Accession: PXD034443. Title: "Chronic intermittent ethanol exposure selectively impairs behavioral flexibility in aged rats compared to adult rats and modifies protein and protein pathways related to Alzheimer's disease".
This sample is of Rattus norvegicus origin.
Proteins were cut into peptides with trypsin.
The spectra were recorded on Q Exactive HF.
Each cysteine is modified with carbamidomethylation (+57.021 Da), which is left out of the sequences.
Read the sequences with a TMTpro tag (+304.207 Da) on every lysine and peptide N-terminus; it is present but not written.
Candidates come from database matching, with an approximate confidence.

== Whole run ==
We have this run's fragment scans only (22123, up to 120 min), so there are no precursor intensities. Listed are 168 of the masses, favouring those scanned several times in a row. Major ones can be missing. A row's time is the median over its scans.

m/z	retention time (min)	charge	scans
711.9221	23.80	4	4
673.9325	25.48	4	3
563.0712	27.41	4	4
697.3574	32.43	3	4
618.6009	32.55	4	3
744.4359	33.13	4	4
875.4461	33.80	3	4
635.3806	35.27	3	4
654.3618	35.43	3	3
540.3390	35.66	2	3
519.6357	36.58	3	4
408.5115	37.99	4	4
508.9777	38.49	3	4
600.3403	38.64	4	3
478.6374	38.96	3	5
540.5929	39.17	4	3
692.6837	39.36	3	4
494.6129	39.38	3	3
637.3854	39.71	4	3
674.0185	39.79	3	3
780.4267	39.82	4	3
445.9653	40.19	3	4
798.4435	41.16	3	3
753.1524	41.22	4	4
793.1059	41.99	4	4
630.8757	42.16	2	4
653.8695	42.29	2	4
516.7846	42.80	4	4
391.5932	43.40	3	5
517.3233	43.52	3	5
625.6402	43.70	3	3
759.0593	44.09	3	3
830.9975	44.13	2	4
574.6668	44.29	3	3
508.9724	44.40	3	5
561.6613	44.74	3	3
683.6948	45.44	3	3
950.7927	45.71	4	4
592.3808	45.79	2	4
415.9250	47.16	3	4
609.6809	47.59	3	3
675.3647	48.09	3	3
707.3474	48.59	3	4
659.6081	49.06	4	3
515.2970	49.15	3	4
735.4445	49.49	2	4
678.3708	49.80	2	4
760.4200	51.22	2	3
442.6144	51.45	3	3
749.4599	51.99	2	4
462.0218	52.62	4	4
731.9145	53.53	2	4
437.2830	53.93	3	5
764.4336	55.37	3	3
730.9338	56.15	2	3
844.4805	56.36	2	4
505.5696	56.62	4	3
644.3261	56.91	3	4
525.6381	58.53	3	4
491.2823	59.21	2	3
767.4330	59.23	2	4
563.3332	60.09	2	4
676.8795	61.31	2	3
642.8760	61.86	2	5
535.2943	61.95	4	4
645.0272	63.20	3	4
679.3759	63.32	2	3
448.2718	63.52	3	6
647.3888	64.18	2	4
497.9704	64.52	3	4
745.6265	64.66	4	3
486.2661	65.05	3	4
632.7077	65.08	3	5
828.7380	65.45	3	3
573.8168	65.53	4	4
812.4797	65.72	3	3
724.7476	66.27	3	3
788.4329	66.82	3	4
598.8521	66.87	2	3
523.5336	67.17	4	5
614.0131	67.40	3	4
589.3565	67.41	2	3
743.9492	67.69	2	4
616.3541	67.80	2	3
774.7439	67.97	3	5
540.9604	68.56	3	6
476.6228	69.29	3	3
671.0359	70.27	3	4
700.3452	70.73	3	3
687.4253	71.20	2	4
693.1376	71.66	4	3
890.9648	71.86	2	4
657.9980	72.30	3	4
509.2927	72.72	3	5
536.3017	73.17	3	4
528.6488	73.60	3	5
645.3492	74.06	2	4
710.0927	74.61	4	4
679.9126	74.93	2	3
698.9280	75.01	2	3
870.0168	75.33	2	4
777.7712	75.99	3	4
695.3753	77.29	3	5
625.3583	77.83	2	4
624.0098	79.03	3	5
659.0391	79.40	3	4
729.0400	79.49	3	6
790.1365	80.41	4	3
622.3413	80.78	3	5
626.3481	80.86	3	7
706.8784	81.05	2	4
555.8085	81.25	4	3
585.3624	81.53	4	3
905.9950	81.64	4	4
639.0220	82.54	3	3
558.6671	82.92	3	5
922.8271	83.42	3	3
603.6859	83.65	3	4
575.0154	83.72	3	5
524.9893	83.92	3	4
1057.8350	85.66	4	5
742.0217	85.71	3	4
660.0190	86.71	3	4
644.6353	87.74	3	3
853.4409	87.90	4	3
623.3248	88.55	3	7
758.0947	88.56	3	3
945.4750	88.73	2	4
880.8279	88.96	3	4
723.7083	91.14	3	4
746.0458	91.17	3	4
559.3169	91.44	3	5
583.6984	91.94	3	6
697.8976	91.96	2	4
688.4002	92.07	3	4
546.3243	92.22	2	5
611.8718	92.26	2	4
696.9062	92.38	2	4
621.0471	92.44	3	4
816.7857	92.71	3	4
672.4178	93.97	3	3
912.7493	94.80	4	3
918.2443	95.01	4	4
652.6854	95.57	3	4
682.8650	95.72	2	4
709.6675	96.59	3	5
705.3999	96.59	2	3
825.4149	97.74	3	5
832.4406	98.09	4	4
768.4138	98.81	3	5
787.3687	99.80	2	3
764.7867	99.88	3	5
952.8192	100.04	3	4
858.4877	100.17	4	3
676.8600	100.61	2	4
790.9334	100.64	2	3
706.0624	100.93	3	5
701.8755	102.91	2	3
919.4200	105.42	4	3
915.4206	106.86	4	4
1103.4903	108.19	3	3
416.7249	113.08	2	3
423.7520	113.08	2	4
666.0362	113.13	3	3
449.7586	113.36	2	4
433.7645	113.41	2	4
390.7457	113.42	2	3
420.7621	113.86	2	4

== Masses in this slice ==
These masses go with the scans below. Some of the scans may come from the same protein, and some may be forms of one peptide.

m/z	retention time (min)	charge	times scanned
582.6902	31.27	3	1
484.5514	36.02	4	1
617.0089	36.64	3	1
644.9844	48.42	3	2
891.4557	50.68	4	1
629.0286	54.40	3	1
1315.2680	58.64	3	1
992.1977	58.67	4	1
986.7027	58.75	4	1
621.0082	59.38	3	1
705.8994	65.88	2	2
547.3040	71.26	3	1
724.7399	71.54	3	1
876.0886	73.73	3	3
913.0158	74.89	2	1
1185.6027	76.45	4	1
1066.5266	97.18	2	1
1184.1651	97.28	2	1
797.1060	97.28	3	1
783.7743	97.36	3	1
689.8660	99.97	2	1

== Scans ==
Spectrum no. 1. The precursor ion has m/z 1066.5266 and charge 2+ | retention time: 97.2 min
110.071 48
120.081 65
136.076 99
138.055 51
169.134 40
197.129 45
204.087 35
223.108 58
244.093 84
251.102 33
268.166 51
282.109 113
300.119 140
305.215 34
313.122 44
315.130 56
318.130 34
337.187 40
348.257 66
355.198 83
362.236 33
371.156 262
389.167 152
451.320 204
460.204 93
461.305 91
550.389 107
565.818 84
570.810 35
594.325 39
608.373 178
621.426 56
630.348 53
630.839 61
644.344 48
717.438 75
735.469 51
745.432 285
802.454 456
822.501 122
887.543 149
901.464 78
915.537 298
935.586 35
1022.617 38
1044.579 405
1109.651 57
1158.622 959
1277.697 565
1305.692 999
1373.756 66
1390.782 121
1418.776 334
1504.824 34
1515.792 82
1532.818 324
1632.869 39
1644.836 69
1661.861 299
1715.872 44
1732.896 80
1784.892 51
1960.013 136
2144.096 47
Call: GVFHGIENFINEASYM, 99%
From: Glutamate dehydrogenase 1, mitochondrial (Glud1, P10860)
Ion assignments: y2 at 313.122, b1 at 362.236, b2 at 461.305, b3 at 608.373, b4 at 745.432, b5 at 802.454, b6 at 915.537, b7 at 1044.579, b8 at 1158.622, b9 at 1305.692, b10 at 1418.776, b11 at 1532.818, b12 at 1661.861, b13 at 1732.896, b8-H2O++ at 570.810, b9-H2O++ at 644.344, b11-NH3 at 1515.792, b12-NH3 at 1644.836, b13-NH3 at 1715.872, b14-H2O++ at 901.464, a4 at 717.438, a6 at 887.543, a9 at 1277.697, a10 at 1390.782, a11 at 1504.824, int. SY-CO at 223.108, int. EN at 244.093, int. SY at 251.102, int. NEA at 315.130, imm. H at 110.071, imm. F at 120.081, imm. Y at 136.076, whole tag at 305.215

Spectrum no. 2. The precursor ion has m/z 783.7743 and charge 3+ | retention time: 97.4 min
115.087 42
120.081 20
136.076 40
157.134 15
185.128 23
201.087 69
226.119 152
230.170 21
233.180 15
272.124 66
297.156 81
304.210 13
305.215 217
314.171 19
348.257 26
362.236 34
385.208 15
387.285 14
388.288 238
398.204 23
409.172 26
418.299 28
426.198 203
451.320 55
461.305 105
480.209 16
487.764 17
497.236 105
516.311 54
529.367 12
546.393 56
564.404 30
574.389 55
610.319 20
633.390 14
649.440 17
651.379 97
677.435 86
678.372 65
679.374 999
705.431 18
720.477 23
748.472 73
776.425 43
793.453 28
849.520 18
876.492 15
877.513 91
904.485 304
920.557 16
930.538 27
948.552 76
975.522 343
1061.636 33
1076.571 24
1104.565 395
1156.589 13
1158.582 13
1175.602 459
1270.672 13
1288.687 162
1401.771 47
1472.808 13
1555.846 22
Call: unidentified

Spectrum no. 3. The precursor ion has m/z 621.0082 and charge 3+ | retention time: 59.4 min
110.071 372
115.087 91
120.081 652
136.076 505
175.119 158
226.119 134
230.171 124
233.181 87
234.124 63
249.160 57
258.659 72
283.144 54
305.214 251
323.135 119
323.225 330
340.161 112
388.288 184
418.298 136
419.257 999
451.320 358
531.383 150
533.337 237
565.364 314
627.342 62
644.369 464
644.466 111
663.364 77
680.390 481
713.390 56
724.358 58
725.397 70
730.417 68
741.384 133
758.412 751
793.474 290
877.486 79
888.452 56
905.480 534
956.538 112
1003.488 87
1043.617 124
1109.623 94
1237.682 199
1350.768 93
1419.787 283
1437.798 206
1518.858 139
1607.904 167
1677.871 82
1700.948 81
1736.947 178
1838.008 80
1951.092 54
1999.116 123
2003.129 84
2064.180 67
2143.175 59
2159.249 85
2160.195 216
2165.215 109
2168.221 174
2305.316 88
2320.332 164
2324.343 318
Call: NPQNFYLDNK, 99%
From: Amyloid beta A4 precursor protein-binding family B member 1-interacting protein (Apbb1ip, A0ABK0L790)
Ion assignments: y1 at 451.320, y2 at 565.364, y3 at 680.390, y4 at 793.474, y5 at 956.538, b1 at 419.257, b3 at 644.369, b4 at 758.412, b5 at 905.480, y3-NH3 at 663.364, b3-NH3 at 627.342, b4-NH3 at 741.384, b5-NH3 at 888.452, a4 at 730.417, a5 at 877.486, int. PQ at 226.119, int. PQN at 340.161, imm. F at 120.081, imm. Y at 136.076, whole tag at 305.214

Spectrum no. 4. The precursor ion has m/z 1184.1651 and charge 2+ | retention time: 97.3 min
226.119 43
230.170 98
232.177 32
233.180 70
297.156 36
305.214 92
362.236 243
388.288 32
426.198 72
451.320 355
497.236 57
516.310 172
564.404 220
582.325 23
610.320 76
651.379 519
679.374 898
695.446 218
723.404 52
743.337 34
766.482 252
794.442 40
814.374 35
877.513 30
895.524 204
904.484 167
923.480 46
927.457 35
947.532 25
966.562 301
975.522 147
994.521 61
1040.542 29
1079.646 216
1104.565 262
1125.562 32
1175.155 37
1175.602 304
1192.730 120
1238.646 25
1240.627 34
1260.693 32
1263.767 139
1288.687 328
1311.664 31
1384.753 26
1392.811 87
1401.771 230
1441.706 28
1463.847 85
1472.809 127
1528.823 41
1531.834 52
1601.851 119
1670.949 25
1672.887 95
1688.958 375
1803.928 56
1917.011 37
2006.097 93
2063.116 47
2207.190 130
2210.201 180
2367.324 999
Call: GPGYPQAEALLAEAMLK, 99%
From: Endophilin-A1 (Sh3gl2, O35179)
Ion assignments: y1 at 451.320, y2 at 564.404, y3 at 695.446, y4 at 766.482, y5 at 895.524, y6 at 966.562, y7 at 1079.646, y8 at 1192.730, y9 at 1263.767, y10 at 1392.811, y11 at 1463.847, y13 at 1688.958, y16 at 2006.097, b1 at 362.236, b3 at 516.310, b4 at 679.374, b6 at 904.484, b7 at 975.522, b8 at 1104.565, b9 at 1175.602, b10 at 1288.687, b11 at 1401.771, b12 at 1472.809, b13 at 1601.851, b14 at 1672.887, b15 at 1803.928, b16 at 1917.011, y5-H2O at 877.513, y13-H2O at 1670.949, b11-NH3 at 1384.753, a4 at 651.379, a7 at 947.532, a10 at 1260.693, parent-H2O++ at 1175.155, parent at 2367.324, int. PQ at 226.119, int. PQA at 297.156, int. PQAE at 426.198, int. PQAEA at 497.236, int. PQAEAL at 610.320, whole tag at 305.214

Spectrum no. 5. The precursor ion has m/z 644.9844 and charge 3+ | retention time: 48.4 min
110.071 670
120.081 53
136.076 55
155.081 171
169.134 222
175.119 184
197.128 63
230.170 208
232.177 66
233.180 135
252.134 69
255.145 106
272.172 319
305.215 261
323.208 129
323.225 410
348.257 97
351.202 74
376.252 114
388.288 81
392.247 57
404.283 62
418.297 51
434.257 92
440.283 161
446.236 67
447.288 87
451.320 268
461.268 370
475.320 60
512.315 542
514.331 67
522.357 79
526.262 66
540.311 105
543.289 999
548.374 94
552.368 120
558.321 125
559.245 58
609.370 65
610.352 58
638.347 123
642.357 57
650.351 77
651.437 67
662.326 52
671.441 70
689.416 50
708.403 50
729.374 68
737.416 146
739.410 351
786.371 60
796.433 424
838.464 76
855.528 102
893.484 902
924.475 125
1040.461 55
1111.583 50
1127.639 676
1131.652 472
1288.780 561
Call: SS[Phospho]PPATDPGPVPSSPR, 98%
From: UBX domain-containing protein 1 (Ubxn1, Q499N6)
Ion assignments: y1 at 175.119, y2 at 272.172, y4 at 446.236, y5 at 543.289, y6 at 642.357, y7 at 739.410, y8 at 796.433, y9 at 893.484, b1 at 392.247, b2 at 559.245, b7 at 1040.461, y2-NH3 at 255.145, y5-NH3 at 526.262, b2-H3PO4 at 461.268, b3-H3PO4 at 558.321, int. PGP at 252.134, int. PGPV at 351.202, whole tag at 305.215

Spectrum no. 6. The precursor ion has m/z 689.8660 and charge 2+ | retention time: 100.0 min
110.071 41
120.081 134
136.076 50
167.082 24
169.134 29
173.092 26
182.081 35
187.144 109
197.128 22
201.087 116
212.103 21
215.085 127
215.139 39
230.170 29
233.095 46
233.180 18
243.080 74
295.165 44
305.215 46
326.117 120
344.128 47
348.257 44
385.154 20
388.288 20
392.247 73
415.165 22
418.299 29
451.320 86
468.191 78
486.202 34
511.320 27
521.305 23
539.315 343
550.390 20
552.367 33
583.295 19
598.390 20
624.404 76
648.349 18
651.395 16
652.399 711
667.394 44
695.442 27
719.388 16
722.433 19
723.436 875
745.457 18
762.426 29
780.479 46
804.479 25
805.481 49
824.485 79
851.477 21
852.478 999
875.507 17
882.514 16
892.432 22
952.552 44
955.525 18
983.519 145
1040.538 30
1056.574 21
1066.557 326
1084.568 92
Call: SFIAEMTIY, 99%
From: ATP-dependent RNA helicase A (Dhx9, A0A8I6ABZ7)
Ion assignments: y1 at 182.081, y2 at 295.165, b1 at 392.247, b2 at 539.315, b3 at 652.399, b4 at 723.436, b5 at 852.478, b6 at 983.519, b7 at 1084.568, b2-H2O at 521.305, b7-H2O at 1066.557, a2 at 511.320, a3 at 624.404, a4 at 695.442, a5 at 824.485, a6 at 955.525, a7 at 1056.574, int. AE-CO at 173.092, int. TI-CO at 187.144, int. TI-H2O at 197.128, int. AE at 201.087, int. MT-H2O at 215.085, int. TI at 215.139, int. MT at 233.095, imm. F at 120.081, imm. Y at 136.076, whole tag at 305.215

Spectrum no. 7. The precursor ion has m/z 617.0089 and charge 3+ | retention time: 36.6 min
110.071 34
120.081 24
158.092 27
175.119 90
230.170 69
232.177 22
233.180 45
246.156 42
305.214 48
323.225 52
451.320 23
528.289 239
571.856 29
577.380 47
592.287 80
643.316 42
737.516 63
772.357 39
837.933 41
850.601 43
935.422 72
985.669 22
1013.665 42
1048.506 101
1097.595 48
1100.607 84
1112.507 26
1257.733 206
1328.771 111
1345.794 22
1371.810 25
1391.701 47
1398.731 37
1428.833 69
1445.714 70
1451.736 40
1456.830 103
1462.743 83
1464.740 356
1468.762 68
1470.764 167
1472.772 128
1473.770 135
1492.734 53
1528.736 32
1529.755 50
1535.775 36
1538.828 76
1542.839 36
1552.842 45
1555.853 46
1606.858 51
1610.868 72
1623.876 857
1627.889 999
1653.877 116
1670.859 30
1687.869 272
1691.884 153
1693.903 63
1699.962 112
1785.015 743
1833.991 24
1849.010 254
Call: KLYEDAQM[Oxidation]AR, 90%
From: Rap guanine nucleotide exchange factor 2 (Rapgef2, F1M386)
Ion assignments: y1 at 175.119, y2 at 246.156, y5 at 592.287, y9 at 1112.507, b1 at 737.516, b2 at 850.601, b3 at 1013.665, b4++ at 571.856, b5 at 1257.733, b6 at 1328.771, b7 at 1456.830, y1-NH3 at 158.092, y5-CH4SO at 528.289, y6-CH4SO at 643.316, y7-CH4SO at 772.357, y8-CH4SO at 935.422, y9-CH4SO at 1048.506, a3 at 985.669, a7 at 1428.833, parent at 1849.010, whole tag at 305.214

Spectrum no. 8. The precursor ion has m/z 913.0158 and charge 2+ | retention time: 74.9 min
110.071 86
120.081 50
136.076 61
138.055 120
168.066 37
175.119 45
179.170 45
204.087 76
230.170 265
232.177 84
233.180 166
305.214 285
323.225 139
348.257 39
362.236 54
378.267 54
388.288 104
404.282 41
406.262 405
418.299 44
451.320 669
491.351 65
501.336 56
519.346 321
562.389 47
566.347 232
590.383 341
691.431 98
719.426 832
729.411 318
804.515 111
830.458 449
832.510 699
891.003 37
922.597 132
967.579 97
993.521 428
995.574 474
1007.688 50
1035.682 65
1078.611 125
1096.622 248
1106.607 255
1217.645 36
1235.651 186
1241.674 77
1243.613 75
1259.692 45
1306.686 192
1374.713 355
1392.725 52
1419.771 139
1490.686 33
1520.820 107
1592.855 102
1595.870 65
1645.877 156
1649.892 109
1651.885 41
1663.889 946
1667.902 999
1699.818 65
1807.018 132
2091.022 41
Call: TLAELYTYDK, 99%
From: Vacuolar protein sorting-associated protein 41 homolog (Vps41, A0A8I5ZWM9)
Ion assignments: y1 at 451.320, y2 at 566.347, y3 at 729.411, y4 at 830.458, y5 at 993.521, y6 at 1106.607, y7 at 1235.651, y8 at 1306.686, y9 at 1419.771, b1 at 406.262, b2 at 519.346, b3 at 590.383, b4 at 719.426, b5 at 832.510, b6 at 995.574, b7 at 1096.622, b8 at 1259.692, b9 at 1374.713, y7-H2O at 1217.645, b2-H2O at 501.336, b7-H2O at 1078.611, b8-H2O at 1241.674, a1 at 378.267, a2 at 491.351, a3 at 562.389, a4 at 691.431, a5 at 804.515, a6 at 967.579, imm. Y at 136.076, whole tag at 305.214

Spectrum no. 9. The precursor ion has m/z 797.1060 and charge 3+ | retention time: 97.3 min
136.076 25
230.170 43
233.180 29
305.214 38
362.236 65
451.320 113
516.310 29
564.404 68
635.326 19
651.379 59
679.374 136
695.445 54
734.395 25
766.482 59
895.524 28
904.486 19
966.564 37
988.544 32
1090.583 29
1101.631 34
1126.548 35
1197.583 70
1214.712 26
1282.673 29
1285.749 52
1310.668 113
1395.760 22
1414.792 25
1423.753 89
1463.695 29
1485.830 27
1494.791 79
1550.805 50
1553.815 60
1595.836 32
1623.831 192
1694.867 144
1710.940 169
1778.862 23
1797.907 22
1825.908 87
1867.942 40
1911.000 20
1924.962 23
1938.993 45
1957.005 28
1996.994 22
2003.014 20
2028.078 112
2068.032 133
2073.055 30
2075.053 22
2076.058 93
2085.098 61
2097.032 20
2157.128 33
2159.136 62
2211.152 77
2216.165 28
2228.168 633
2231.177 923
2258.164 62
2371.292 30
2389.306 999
Against scan 4, this peptide measures about 21.98 Da heavier. Shared peaks include scan 4's b4, b6, y1, y2, y3, y4, y5 and y6. Shifted by that mass: that scan's b8 to 1126.548, b9 to 1197.583, b10 to 1310.668, b11 to 1423.753, b12 to 1494.791.
Call: GPGYPQAEALLAEAMLK with a sodium ion in place of a proton (+21.982 Da) (unlocalised), 90%
From: Endophilin-A1 (Sh3gl2, O35179)
Ion assignments: y1 at 451.320, y2 at 564.404, y3 at 695.445, y4 at 766.482, y5 at 895.524, y6 at 966.564, y10 at 1414.792, y11 at 1485.830, y13 at 1710.940, y16 at 2028.078, b1 at 362.236, b3 at 516.310, b4 at 679.374, b6 at 904.486, b8 at 1126.548, b9 at 1197.583, b10 at 1310.668, b11 at 1423.753, b12 at 1494.791, b13 at 1623.831, b14 at 1694.867, b15 at 1825.908, b16 at 1938.993, a4 at 651.379, a10 at 1282.673, a11 at 1395.760, a13 at 1595.836, a15 at 1797.907, a16 at 1911.000, parent at 2389.306, imm. Y at 136.076, whole tag at 305.214

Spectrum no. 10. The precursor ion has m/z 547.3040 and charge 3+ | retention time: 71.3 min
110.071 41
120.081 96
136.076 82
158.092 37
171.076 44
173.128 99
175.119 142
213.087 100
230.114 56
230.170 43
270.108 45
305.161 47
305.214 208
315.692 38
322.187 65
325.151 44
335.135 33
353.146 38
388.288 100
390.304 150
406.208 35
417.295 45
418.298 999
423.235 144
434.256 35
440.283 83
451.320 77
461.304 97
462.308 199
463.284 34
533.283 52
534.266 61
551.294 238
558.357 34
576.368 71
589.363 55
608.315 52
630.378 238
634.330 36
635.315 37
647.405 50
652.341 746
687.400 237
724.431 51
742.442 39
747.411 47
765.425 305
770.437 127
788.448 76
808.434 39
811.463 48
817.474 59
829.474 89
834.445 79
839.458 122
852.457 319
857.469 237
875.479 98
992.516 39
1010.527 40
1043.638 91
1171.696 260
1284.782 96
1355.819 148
Call: LPDGTSLTQTFR, 99%
From: UBX domain-containing protein 1 (Ubxn1, Q499N6)
Ion assignments: y1 at 175.119, y2 at 322.187, y3 at 423.235, y4 at 551.294, y5 at 652.341, y6 at 765.425, y7 at 852.457, y9 at 1010.527, b1 at 418.298, b3 at 630.378, b4 at 687.400, b5 at 788.448, b6 at 875.479, y1-NH3 at 158.092, y2-NH3 at 305.161, y3-NH3 at 406.208, y4-H2O at 533.283, y4-NH3 at 534.266, y5-H2O at 634.330, y5-NH3 at 635.315, y6-H2O at 747.411, y7-H2O at 834.445, y9-H2O at 992.516, b5-H2O at 770.437, b6-H2O at 857.469, a1 at 390.304, int. PD at 213.087, int. TQ at 230.114, int. PDG at 270.108, imm. F at 120.081, whole tag at 305.214

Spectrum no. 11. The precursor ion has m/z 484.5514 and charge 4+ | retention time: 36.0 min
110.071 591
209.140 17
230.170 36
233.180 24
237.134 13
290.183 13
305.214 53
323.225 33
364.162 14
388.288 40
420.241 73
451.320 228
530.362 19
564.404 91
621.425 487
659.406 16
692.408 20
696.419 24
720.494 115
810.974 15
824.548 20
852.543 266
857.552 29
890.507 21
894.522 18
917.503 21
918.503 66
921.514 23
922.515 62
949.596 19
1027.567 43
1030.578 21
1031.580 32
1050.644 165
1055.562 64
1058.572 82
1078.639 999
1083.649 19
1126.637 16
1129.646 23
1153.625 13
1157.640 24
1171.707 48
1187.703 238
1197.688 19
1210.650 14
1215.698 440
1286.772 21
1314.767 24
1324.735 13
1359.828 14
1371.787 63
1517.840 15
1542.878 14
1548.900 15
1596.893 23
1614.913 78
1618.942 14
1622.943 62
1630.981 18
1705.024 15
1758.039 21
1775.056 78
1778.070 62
Call: DKPEHVGLK, 99%
From: Iron-sulfur cluster assembly 1 homolog, mitochondrial (Isca1, Q80W96)
Ion assignments: y1 at 451.320, y2 at 564.404, y3 at 621.425, y4 at 720.494, y5 at 857.552, y7 at 1083.649, b1 at 420.241, b2 at 852.543, b3 at 949.596, b4 at 1078.639, b5 at 1215.698, b6 at 1314.767, b7 at 1371.787, b5-H2O at 1197.688, a2 at 824.548, a4 at 1050.644, a5 at 1187.703, a6 at 1286.772, int. HV-CO at 209.140, int. HV at 237.134, int. PEH at 364.162, int. KP at 530.362, int. KPE at 659.406, imm. H at 110.071, whole tag at 305.214

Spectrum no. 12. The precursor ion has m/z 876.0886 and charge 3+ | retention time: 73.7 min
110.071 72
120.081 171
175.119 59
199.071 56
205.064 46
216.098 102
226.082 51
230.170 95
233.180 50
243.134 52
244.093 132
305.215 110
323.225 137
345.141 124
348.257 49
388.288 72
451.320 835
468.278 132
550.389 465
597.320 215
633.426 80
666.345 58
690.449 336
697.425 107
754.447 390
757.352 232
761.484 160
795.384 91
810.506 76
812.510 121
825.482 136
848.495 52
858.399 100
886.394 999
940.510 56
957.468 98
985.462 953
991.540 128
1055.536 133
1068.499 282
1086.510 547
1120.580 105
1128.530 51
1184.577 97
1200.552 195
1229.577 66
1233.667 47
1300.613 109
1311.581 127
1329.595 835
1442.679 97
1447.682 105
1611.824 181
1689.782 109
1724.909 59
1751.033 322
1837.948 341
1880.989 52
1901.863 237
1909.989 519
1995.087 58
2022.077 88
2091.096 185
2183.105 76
Call: YECEVTNELEDDAGM[Oxidation]VK, 99%
From: Hyaluronan and proteoglycan link protein 4 (Hapln4, A0ABK0LGA2)
Ion assignments: y1 at 451.320, y2 at 550.389, y3 at 697.425, y4 at 754.447, y5 at 825.482, y6 at 940.510, y7 at 1055.536, y8 at 1184.577, b1 at 468.278, b2 at 597.320, b3 at 757.352, b4 at 886.394, b5 at 985.462, b6 at 1086.510, b7 at 1200.552, b8 at 1329.595, b9 at 1442.679, y3-CH4SO at 633.426, y4-CH4SO at 690.449, y5-CH4SO at 761.484, y7-CH4SO at 991.540, y8-CH4SO at 1120.580, y9-CH4SO at 1233.667, b6-H2O at 1068.499, b8-H2O at 1311.581, a4 at 858.399, a5 at 957.468, int. GM[Oxidation] at 205.064, int. TN at 216.098, int. NE-H2O at 226.082, int. EL at 243.134, int. NE at 244.093, int. TNE at 345.141, whole tag at 305.215

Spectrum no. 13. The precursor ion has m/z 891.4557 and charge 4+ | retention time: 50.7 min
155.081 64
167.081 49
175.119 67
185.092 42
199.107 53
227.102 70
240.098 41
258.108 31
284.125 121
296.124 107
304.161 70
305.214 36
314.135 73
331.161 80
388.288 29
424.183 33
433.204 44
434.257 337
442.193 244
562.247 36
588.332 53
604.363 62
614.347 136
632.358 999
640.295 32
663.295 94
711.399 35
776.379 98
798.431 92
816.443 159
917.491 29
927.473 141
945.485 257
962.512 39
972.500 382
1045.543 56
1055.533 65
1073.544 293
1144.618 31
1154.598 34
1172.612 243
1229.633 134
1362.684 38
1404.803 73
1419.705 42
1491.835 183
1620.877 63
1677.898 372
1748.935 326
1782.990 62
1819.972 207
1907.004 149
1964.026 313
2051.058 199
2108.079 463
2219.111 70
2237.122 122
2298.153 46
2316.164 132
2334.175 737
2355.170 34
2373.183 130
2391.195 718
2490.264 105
Call: EPTPSEQVGPEGSGSAAGESKPVLTEEER, 99%
From: UBX domain-containing protein 1 (Ubxn1, Q499N6)
Ion assignments: y1 at 175.119, y2 at 304.161, y3 at 433.204, y4 at 562.247, y5 at 663.295, y6 at 776.379, y8 at 972.500, y9 at 1404.803, y10 at 1491.835, y11 at 1620.877, y12 at 1677.898, y13 at 1748.935, y14 at 1819.972, y15 at 1907.004, y16 at 1964.026, y17 at 2051.058, y18 at 2108.079, y19 at 2237.122, y20 at 2334.175, y21 at 2391.195, y22 at 2490.264, b1 at 434.257, b3 at 632.358, b5 at 816.443, b6 at 945.485, b7 at 1073.544, b8 at 1172.612, b9 at 1229.633, y18-H2O++ at 1045.543, y19-H2O at 2219.111, y20-H2O at 2316.164, y21-H2O at 2373.183, b3-H2O at 614.347, b4-H2O at 711.399, b5-H2O at 798.431, b6-H2O at 927.473, b7-H2O at 1055.533, b8-H2O at 1154.598, a3 at 604.363, a6 at 917.491, a8 at 1144.618, int. GP at 155.081, int. PS-H2O at 167.081, int. PS at 185.092, int. PT at 199.107, int. PE at 227.102, int. EQ-H2O at 240.098, int. EQ at 258.108, int. GPE at 284.125, int. PSE-H2O at 296.124, int. PSE at 314.135, int. PSEQ at 442.193, int. PTPSEQ at 640.295, whole tag at 305.214

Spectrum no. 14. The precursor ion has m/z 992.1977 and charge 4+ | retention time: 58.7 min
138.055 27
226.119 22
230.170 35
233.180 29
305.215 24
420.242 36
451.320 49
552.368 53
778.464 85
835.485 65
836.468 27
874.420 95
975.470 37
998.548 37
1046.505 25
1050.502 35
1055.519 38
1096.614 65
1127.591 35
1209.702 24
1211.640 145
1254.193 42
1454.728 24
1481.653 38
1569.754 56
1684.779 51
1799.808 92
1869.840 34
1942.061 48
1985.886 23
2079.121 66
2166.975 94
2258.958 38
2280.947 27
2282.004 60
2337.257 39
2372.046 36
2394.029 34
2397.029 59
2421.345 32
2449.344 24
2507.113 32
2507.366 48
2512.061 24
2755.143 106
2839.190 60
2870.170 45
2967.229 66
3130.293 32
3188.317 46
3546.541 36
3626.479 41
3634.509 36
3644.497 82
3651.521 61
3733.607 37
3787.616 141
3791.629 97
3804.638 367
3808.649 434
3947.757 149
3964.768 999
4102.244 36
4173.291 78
Call: DKEDDGGEDDDANCNLICGDEYGPETK with a sodium ion in place of a proton (+21.982 Da) (unlocalised), 90%
From: ATP-dependent RNA helicase A (Dhx9, A0A8I6ABZ7)
Ion assignments: y1 at 451.320, y2 at 552.368, y4 at 778.464, y5 at 835.485, y6 at 998.548, y7 at 1127.591, y10 at 1481.653, y16 at 2166.975, y17 at 2282.004, y18 at 2397.029, y19 at 2512.061, y22 at 2755.143, y23 at 2870.170, y26 at 3546.541, b1 at 420.242, b4 at 1096.614, b5 at 1211.640, b8 at 1454.728, b9 at 1569.754, b10 at 1684.779, b11 at 1799.808, b15 at 2258.958, b16 at 2372.046, b20 at 2839.190, b23 at 3188.317, whole tag at 305.215

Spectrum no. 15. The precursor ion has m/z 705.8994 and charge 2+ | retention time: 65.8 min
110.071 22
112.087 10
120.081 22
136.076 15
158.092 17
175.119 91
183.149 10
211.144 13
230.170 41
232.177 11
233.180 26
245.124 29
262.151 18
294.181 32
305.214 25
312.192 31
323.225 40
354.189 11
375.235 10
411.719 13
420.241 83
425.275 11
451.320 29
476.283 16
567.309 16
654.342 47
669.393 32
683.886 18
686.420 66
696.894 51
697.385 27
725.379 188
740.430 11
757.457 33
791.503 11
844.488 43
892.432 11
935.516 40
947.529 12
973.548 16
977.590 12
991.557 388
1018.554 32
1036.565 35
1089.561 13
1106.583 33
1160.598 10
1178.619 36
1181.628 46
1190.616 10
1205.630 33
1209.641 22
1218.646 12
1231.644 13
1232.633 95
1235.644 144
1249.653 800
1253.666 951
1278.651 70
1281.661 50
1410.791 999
Call: DFSAPLTISR, 99%
From: PDZ and LIM domain protein 4 (Pdlim4, P36202)
Ion assignments: y1 at 175.119, y2 at 262.151, y3 at 375.235, y4 at 476.283, y6 at 686.420, y7 at 757.457, y8 at 844.488, y9 at 991.557, b1 at 420.241, b2 at 567.309, b3 at 654.342, b4 at 725.379, b6 at 935.516, b7 at 1036.565, y1-NH3 at 158.092, y2-NH3 at 245.124, y6-NH3 at 669.393, y7-NH3 at 740.430, y9-H2O at 973.548, b7-H2O at 1018.554, parent-H2O++ at 696.894, parent-NH3++ at 697.385, parent at 1410.791, int. PLT-H2O at 294.181, int. PLT at 312.192, int. PLTI at 425.275, imm. R-NH3 at 112.087, imm. F at 120.081, whole tag at 305.214

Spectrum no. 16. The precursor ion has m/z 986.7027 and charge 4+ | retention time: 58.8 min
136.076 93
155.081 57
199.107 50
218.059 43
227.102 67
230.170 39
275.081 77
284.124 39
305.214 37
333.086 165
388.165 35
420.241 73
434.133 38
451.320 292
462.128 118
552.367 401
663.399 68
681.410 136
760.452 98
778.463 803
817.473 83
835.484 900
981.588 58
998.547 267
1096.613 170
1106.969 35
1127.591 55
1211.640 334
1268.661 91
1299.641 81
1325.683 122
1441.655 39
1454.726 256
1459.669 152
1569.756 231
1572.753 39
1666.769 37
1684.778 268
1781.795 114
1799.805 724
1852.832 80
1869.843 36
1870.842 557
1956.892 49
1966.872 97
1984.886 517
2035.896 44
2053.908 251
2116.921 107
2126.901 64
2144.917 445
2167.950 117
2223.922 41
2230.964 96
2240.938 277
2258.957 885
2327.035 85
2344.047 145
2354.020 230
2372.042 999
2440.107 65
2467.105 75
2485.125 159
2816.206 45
Against scan 14, this peptide measures about 21.98 Da lighter. Shared peaks include scan 14's b15, b16, y1, y2, y4, y5, y6 and y7. Shifted by that mass: that scan's y10 to 1459.669.
Call: DKEDDGGEDDDANCNLICGDEYGPETK, 99%
From: ATP-dependent RNA helicase A (Dhx9, A0A8I6ABZ7)
Ion assignments: y1 at 451.320, y2 at 552.367, y3 at 681.410, y4 at 778.463, y5 at 835.484, y6 at 998.547, y7 at 1127.591, y9 at 1299.641, y10 at 1459.669, y11 at 1572.753, b1 at 420.241, b3 at 981.588, b4 at 1096.613, b5 at 1211.640, b6 at 1268.661, b7 at 1325.683, b8 at 1454.726, b9 at 1569.756, b10 at 1684.778, b11 at 1799.805, b12 at 1870.842, b13 at 1984.886, b14 at 2144.917, b15 at 2258.957, b16 at 2372.042, b17 at 2485.125, y3-H2O at 663.399, y4-H2O at 760.452, y5-H2O at 817.473, y10-H2O at 1441.655, b10-H2O at 1666.769, b11-H2O at 1781.795, b12-H2O at 1852.832, b13-H2O at 1966.872, b14-H2O at 2126.901, b15-H2O at 2240.938, b16-H2O at 2354.020, b17-H2O at 2467.105, a13 at 1956.892, a14 at 2116.921, a15 at 2230.964, a16 at 2344.047, int. GP at 155.081, int. PE-CO at 199.107, int. CG at 218.059, int. PE at 227.102, int. NC at 275.081, int. GPE at 284.124, int. CGD at 333.086, int. CNL at 388.165, int. CGDE at 462.128, imm. Y at 136.076, whole tag at 305.214

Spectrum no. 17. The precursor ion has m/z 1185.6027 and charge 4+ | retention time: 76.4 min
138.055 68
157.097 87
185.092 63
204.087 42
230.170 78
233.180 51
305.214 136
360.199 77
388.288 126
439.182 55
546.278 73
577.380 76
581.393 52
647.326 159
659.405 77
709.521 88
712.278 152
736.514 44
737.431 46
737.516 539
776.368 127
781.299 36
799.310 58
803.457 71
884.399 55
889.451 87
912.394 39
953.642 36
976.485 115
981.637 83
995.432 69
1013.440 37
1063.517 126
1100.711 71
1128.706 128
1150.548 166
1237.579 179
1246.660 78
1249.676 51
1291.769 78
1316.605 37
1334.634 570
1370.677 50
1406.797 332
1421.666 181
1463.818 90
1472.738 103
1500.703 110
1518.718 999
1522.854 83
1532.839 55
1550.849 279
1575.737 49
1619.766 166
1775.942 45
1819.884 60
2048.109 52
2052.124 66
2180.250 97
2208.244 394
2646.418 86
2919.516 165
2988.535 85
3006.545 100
Call: KPFFYDGSPEKPPEDSADSLTPSPSSSSLETWGAGR, 99%
From: SAM and SH3 domain containing 1 (Sash1, A0A8I6GLI1)
Ion assignments: y4 at 360.199, y5 at 546.278, y6 at 647.326, y7 at 776.368, y8 at 889.451, y9 at 976.485, y10 at 1063.517, y11 at 1150.548, y12 at 1237.579, y13 at 1334.634, y14 at 1421.666, y15 at 1518.718, y16 at 1619.766, y18 at 1819.884, b1 at 737.516, b3 at 981.637, b4 at 1128.706, b5 at 1291.769, b6 at 1406.797, b7 at 1463.818, b8 at 1550.849, y15-H2O at 1500.703, b8-H2O at 1532.839, a1 at 709.521, a3 at 953.642, a4 at 1100.711, a8 at 1522.854, int. SP-CO at 157.097, int. SP at 185.092, int. PPED at 439.182, int. PEK at 659.405, whole tag at 305.214

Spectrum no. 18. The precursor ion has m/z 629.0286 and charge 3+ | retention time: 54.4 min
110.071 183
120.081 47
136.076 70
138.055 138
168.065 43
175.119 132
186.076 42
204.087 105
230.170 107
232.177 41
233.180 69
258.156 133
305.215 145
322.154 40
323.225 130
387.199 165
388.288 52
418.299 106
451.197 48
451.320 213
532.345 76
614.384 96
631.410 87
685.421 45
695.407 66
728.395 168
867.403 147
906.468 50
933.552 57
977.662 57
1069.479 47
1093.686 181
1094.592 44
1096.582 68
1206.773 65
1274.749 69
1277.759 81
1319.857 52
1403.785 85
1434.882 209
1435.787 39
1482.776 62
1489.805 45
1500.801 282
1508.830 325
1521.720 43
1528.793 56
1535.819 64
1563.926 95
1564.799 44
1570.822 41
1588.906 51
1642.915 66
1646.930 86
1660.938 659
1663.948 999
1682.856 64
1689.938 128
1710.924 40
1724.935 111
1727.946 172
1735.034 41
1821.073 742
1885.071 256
Call: LKQDILDEM[Oxidation]R, 90%
From: ENAH, actin regulator (Enah, A0A8I6GMP8)
Ion assignments: y1 at 175.119, y2 at 322.154, y3 at 451.197, b1 at 418.299, b4 at 1093.686, b5 at 1206.773, b6 at 1319.857, b7 at 1434.882, b8 at 1563.926, y2-CH4SO at 258.156, y3-CH4SO at 387.199, y6-CH4SO at 728.395, y9-CH4SO at 1403.785, parent at 1885.071, whole tag at 305.215

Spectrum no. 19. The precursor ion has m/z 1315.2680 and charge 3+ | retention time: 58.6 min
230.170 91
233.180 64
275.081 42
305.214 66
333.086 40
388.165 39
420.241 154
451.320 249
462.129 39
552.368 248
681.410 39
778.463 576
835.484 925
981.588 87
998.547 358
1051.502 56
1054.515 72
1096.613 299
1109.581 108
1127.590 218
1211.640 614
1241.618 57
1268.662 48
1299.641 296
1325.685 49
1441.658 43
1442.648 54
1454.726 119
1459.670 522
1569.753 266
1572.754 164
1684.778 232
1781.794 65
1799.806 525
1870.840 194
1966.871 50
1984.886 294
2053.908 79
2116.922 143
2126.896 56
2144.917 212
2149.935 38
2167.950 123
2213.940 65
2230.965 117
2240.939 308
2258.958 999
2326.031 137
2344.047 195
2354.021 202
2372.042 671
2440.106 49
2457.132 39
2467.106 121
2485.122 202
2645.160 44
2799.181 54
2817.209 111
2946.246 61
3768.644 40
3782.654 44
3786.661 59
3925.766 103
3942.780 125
Same neutral mass as scan 16, at another charge and at about the same time. The peaks in common include that scan's y3, y4, y5, y6, y7, y9, y10 and y11.
Call: DKEDDGGEDDDANCNLICGDEYGPETK, 99%
From: ATP-dependent RNA helicase A (Dhx9, A0A8I6ABZ7)
Ion assignments: y1 at 451.320, y2 at 552.368, y3 at 681.410, y4 at 778.463, y5 at 835.484, y6 at 998.547, y7 at 1127.590, y9 at 1299.641, y10 at 1459.670, y11 at 1572.754, b1 at 420.241, b3 at 981.588, b4 at 1096.613, b5 at 1211.640, b6 at 1268.662, b7 at 1325.685, b8 at 1454.726, b9 at 1569.753, b10 at 1684.778, b11 at 1799.806, b12 at 1870.840, b13 at 1984.886, b14 at 2144.917, b15 at 2258.958, b16 at 2372.042, b17 at 2485.122, b18 at 2645.160, b20 at 2817.209, b21 at 2946.246, y7-H2O at 1109.581, y10-H2O at 1441.658, y10-NH3 at 1442.648, b11-H2O at 1781.794, b13-H2O at 1966.871, b14-H2O at 2126.896, b15-H2O at 2240.939, b16-H2O at 2354.021, b17-H2O at 2467.106, b20-H2O at 2799.181, a14 at 2116.922, a15 at 2230.965, a16 at 2344.047, a17 at 2457.132, int. NC at 275.081, int. CGD at 333.086, int. CNL at 388.165, int. CGDE at 462.129, whole tag at 305.214

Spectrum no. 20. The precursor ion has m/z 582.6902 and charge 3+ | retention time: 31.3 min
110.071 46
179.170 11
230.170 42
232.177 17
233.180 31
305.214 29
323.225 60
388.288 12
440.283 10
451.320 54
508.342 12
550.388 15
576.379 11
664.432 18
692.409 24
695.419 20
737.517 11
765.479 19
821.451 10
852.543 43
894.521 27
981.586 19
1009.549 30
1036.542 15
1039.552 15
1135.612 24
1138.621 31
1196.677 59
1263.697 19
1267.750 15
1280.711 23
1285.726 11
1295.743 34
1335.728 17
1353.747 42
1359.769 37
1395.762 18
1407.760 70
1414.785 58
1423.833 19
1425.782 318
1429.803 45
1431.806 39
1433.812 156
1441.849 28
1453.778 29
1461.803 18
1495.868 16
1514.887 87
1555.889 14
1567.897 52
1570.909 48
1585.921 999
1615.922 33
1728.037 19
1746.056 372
Call: KDETNVK, 90%
From: Heterogeneous nuclear ribonucleoprotein C (Hnrnpc, G3V9R8)
Ion assignments: y1 at 451.320, y2 at 550.388, y3 at 664.432, y4 at 765.479, y5 at 894.521, y6 at 1009.549, b1 at 737.517, b2 at 852.543, b3 at 981.586, b5 at 1196.677, b6 at 1295.743, a6 at 1267.750, parent at 1746.056, whole tag at 305.214

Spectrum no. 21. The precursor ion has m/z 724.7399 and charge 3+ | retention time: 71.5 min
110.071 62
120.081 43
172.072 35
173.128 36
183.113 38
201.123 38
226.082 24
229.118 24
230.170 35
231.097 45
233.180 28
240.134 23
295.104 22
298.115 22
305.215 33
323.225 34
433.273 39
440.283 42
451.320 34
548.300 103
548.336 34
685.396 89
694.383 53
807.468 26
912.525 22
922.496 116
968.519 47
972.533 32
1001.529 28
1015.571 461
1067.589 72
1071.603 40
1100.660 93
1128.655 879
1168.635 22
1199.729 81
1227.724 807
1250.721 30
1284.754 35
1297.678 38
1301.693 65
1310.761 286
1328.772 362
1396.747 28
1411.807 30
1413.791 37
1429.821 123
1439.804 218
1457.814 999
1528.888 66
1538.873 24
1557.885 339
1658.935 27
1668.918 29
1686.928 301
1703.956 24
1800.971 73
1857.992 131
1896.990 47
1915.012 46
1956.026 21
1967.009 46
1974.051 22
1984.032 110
Call: QNFIDPLQNLHD[Dehydrated]K, 40% / something else, 60%
From: Endophilin-A1 (Sh3gl2, O35179), if the peptide is right
Ion assignments: y1 at 451.320, y2 at 548.336, y3 at 685.396, y5 at 912.525, y8 at 1250.721, b1 at 433.273, b3 at 694.383, b4 at 807.468, b5 at 922.496, b6-H2O at 1001.529, imm. H at 110.071, imm. F at 120.081, whole tag at 305.215

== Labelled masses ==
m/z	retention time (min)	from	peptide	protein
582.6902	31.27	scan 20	KDETNVK	Hnrnpc
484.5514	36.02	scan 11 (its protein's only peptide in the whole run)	DKPEHVGLK	Isca1 (rests on one peptide)
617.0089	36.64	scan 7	KLYEDAQM[Oxidation]AR	Rapgef2
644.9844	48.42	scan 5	SS[Phospho]PPATDPGPVPSSPR	Ubxn1
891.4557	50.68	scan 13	EPTPSEQVGPEGSGSAAGESKPVLTEEER	Ubxn1
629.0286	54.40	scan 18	LKQDILDEM[Oxidation]R	Enah
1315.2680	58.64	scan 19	DKEDDGGEDDDANCNLICGDEYGPETK	Dhx9
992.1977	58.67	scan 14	DKEDDGGEDDDANCNLICGDEYGPETK + a sodium ion in place of a proton (+21.982 Da) (site open)	Dhx9
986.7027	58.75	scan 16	DKEDDGGEDDDANCNLICGDEYGPETK	Dhx9
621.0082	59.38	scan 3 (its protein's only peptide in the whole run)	NPQNFYLDNK	Apbb1ip (rests on one peptide)
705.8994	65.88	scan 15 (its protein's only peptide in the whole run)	DFSAPLTISR	Pdlim4 (rests on one peptide)
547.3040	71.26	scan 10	LPDGTSLTQTFR	Ubxn1
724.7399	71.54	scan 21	QNFIDPLQNLHD[Dehydrated]K (only a guess)	Sh3gl2, if the peptide is right
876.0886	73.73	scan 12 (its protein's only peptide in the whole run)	YECEVTNELEDDAGM[Oxidation]VK	Hapln4 (rests on one peptide)
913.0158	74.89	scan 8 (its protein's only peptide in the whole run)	TLAELYTYDK	Vps41 (rests on one peptide)
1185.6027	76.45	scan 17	KPFFYDGSPEKPPEDSADSLTPSPSSSSLETWGAGR	Sash1
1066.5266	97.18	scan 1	GVFHGIENFINEASYM	Glud1
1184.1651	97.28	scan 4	GPGYPQAEALLAEAMLK	Sh3gl2
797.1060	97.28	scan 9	GPGYPQAEALLAEAMLK with a sodium ion in place of a proton (+21.982 Da); the site is not settled	Sh3gl2
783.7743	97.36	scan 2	no label	-
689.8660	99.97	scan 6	SFIAEMTIY	Dhx9

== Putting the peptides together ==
- Scans 5, 10 and 13: 3 peptides of UBX domain-containing protein 1 (Ubxn1, Q499N6). These scans cover residues 63-91, 187-202 and 220-231 of its 297 residues.
- Scans 6, 14, 16 and 19: 2 peptides of ATP-dependent RNA helicase A (Dhx9, A0A8I6ABZ7). These scans cover residues 213-221 and 598-624 of its 1392 residues.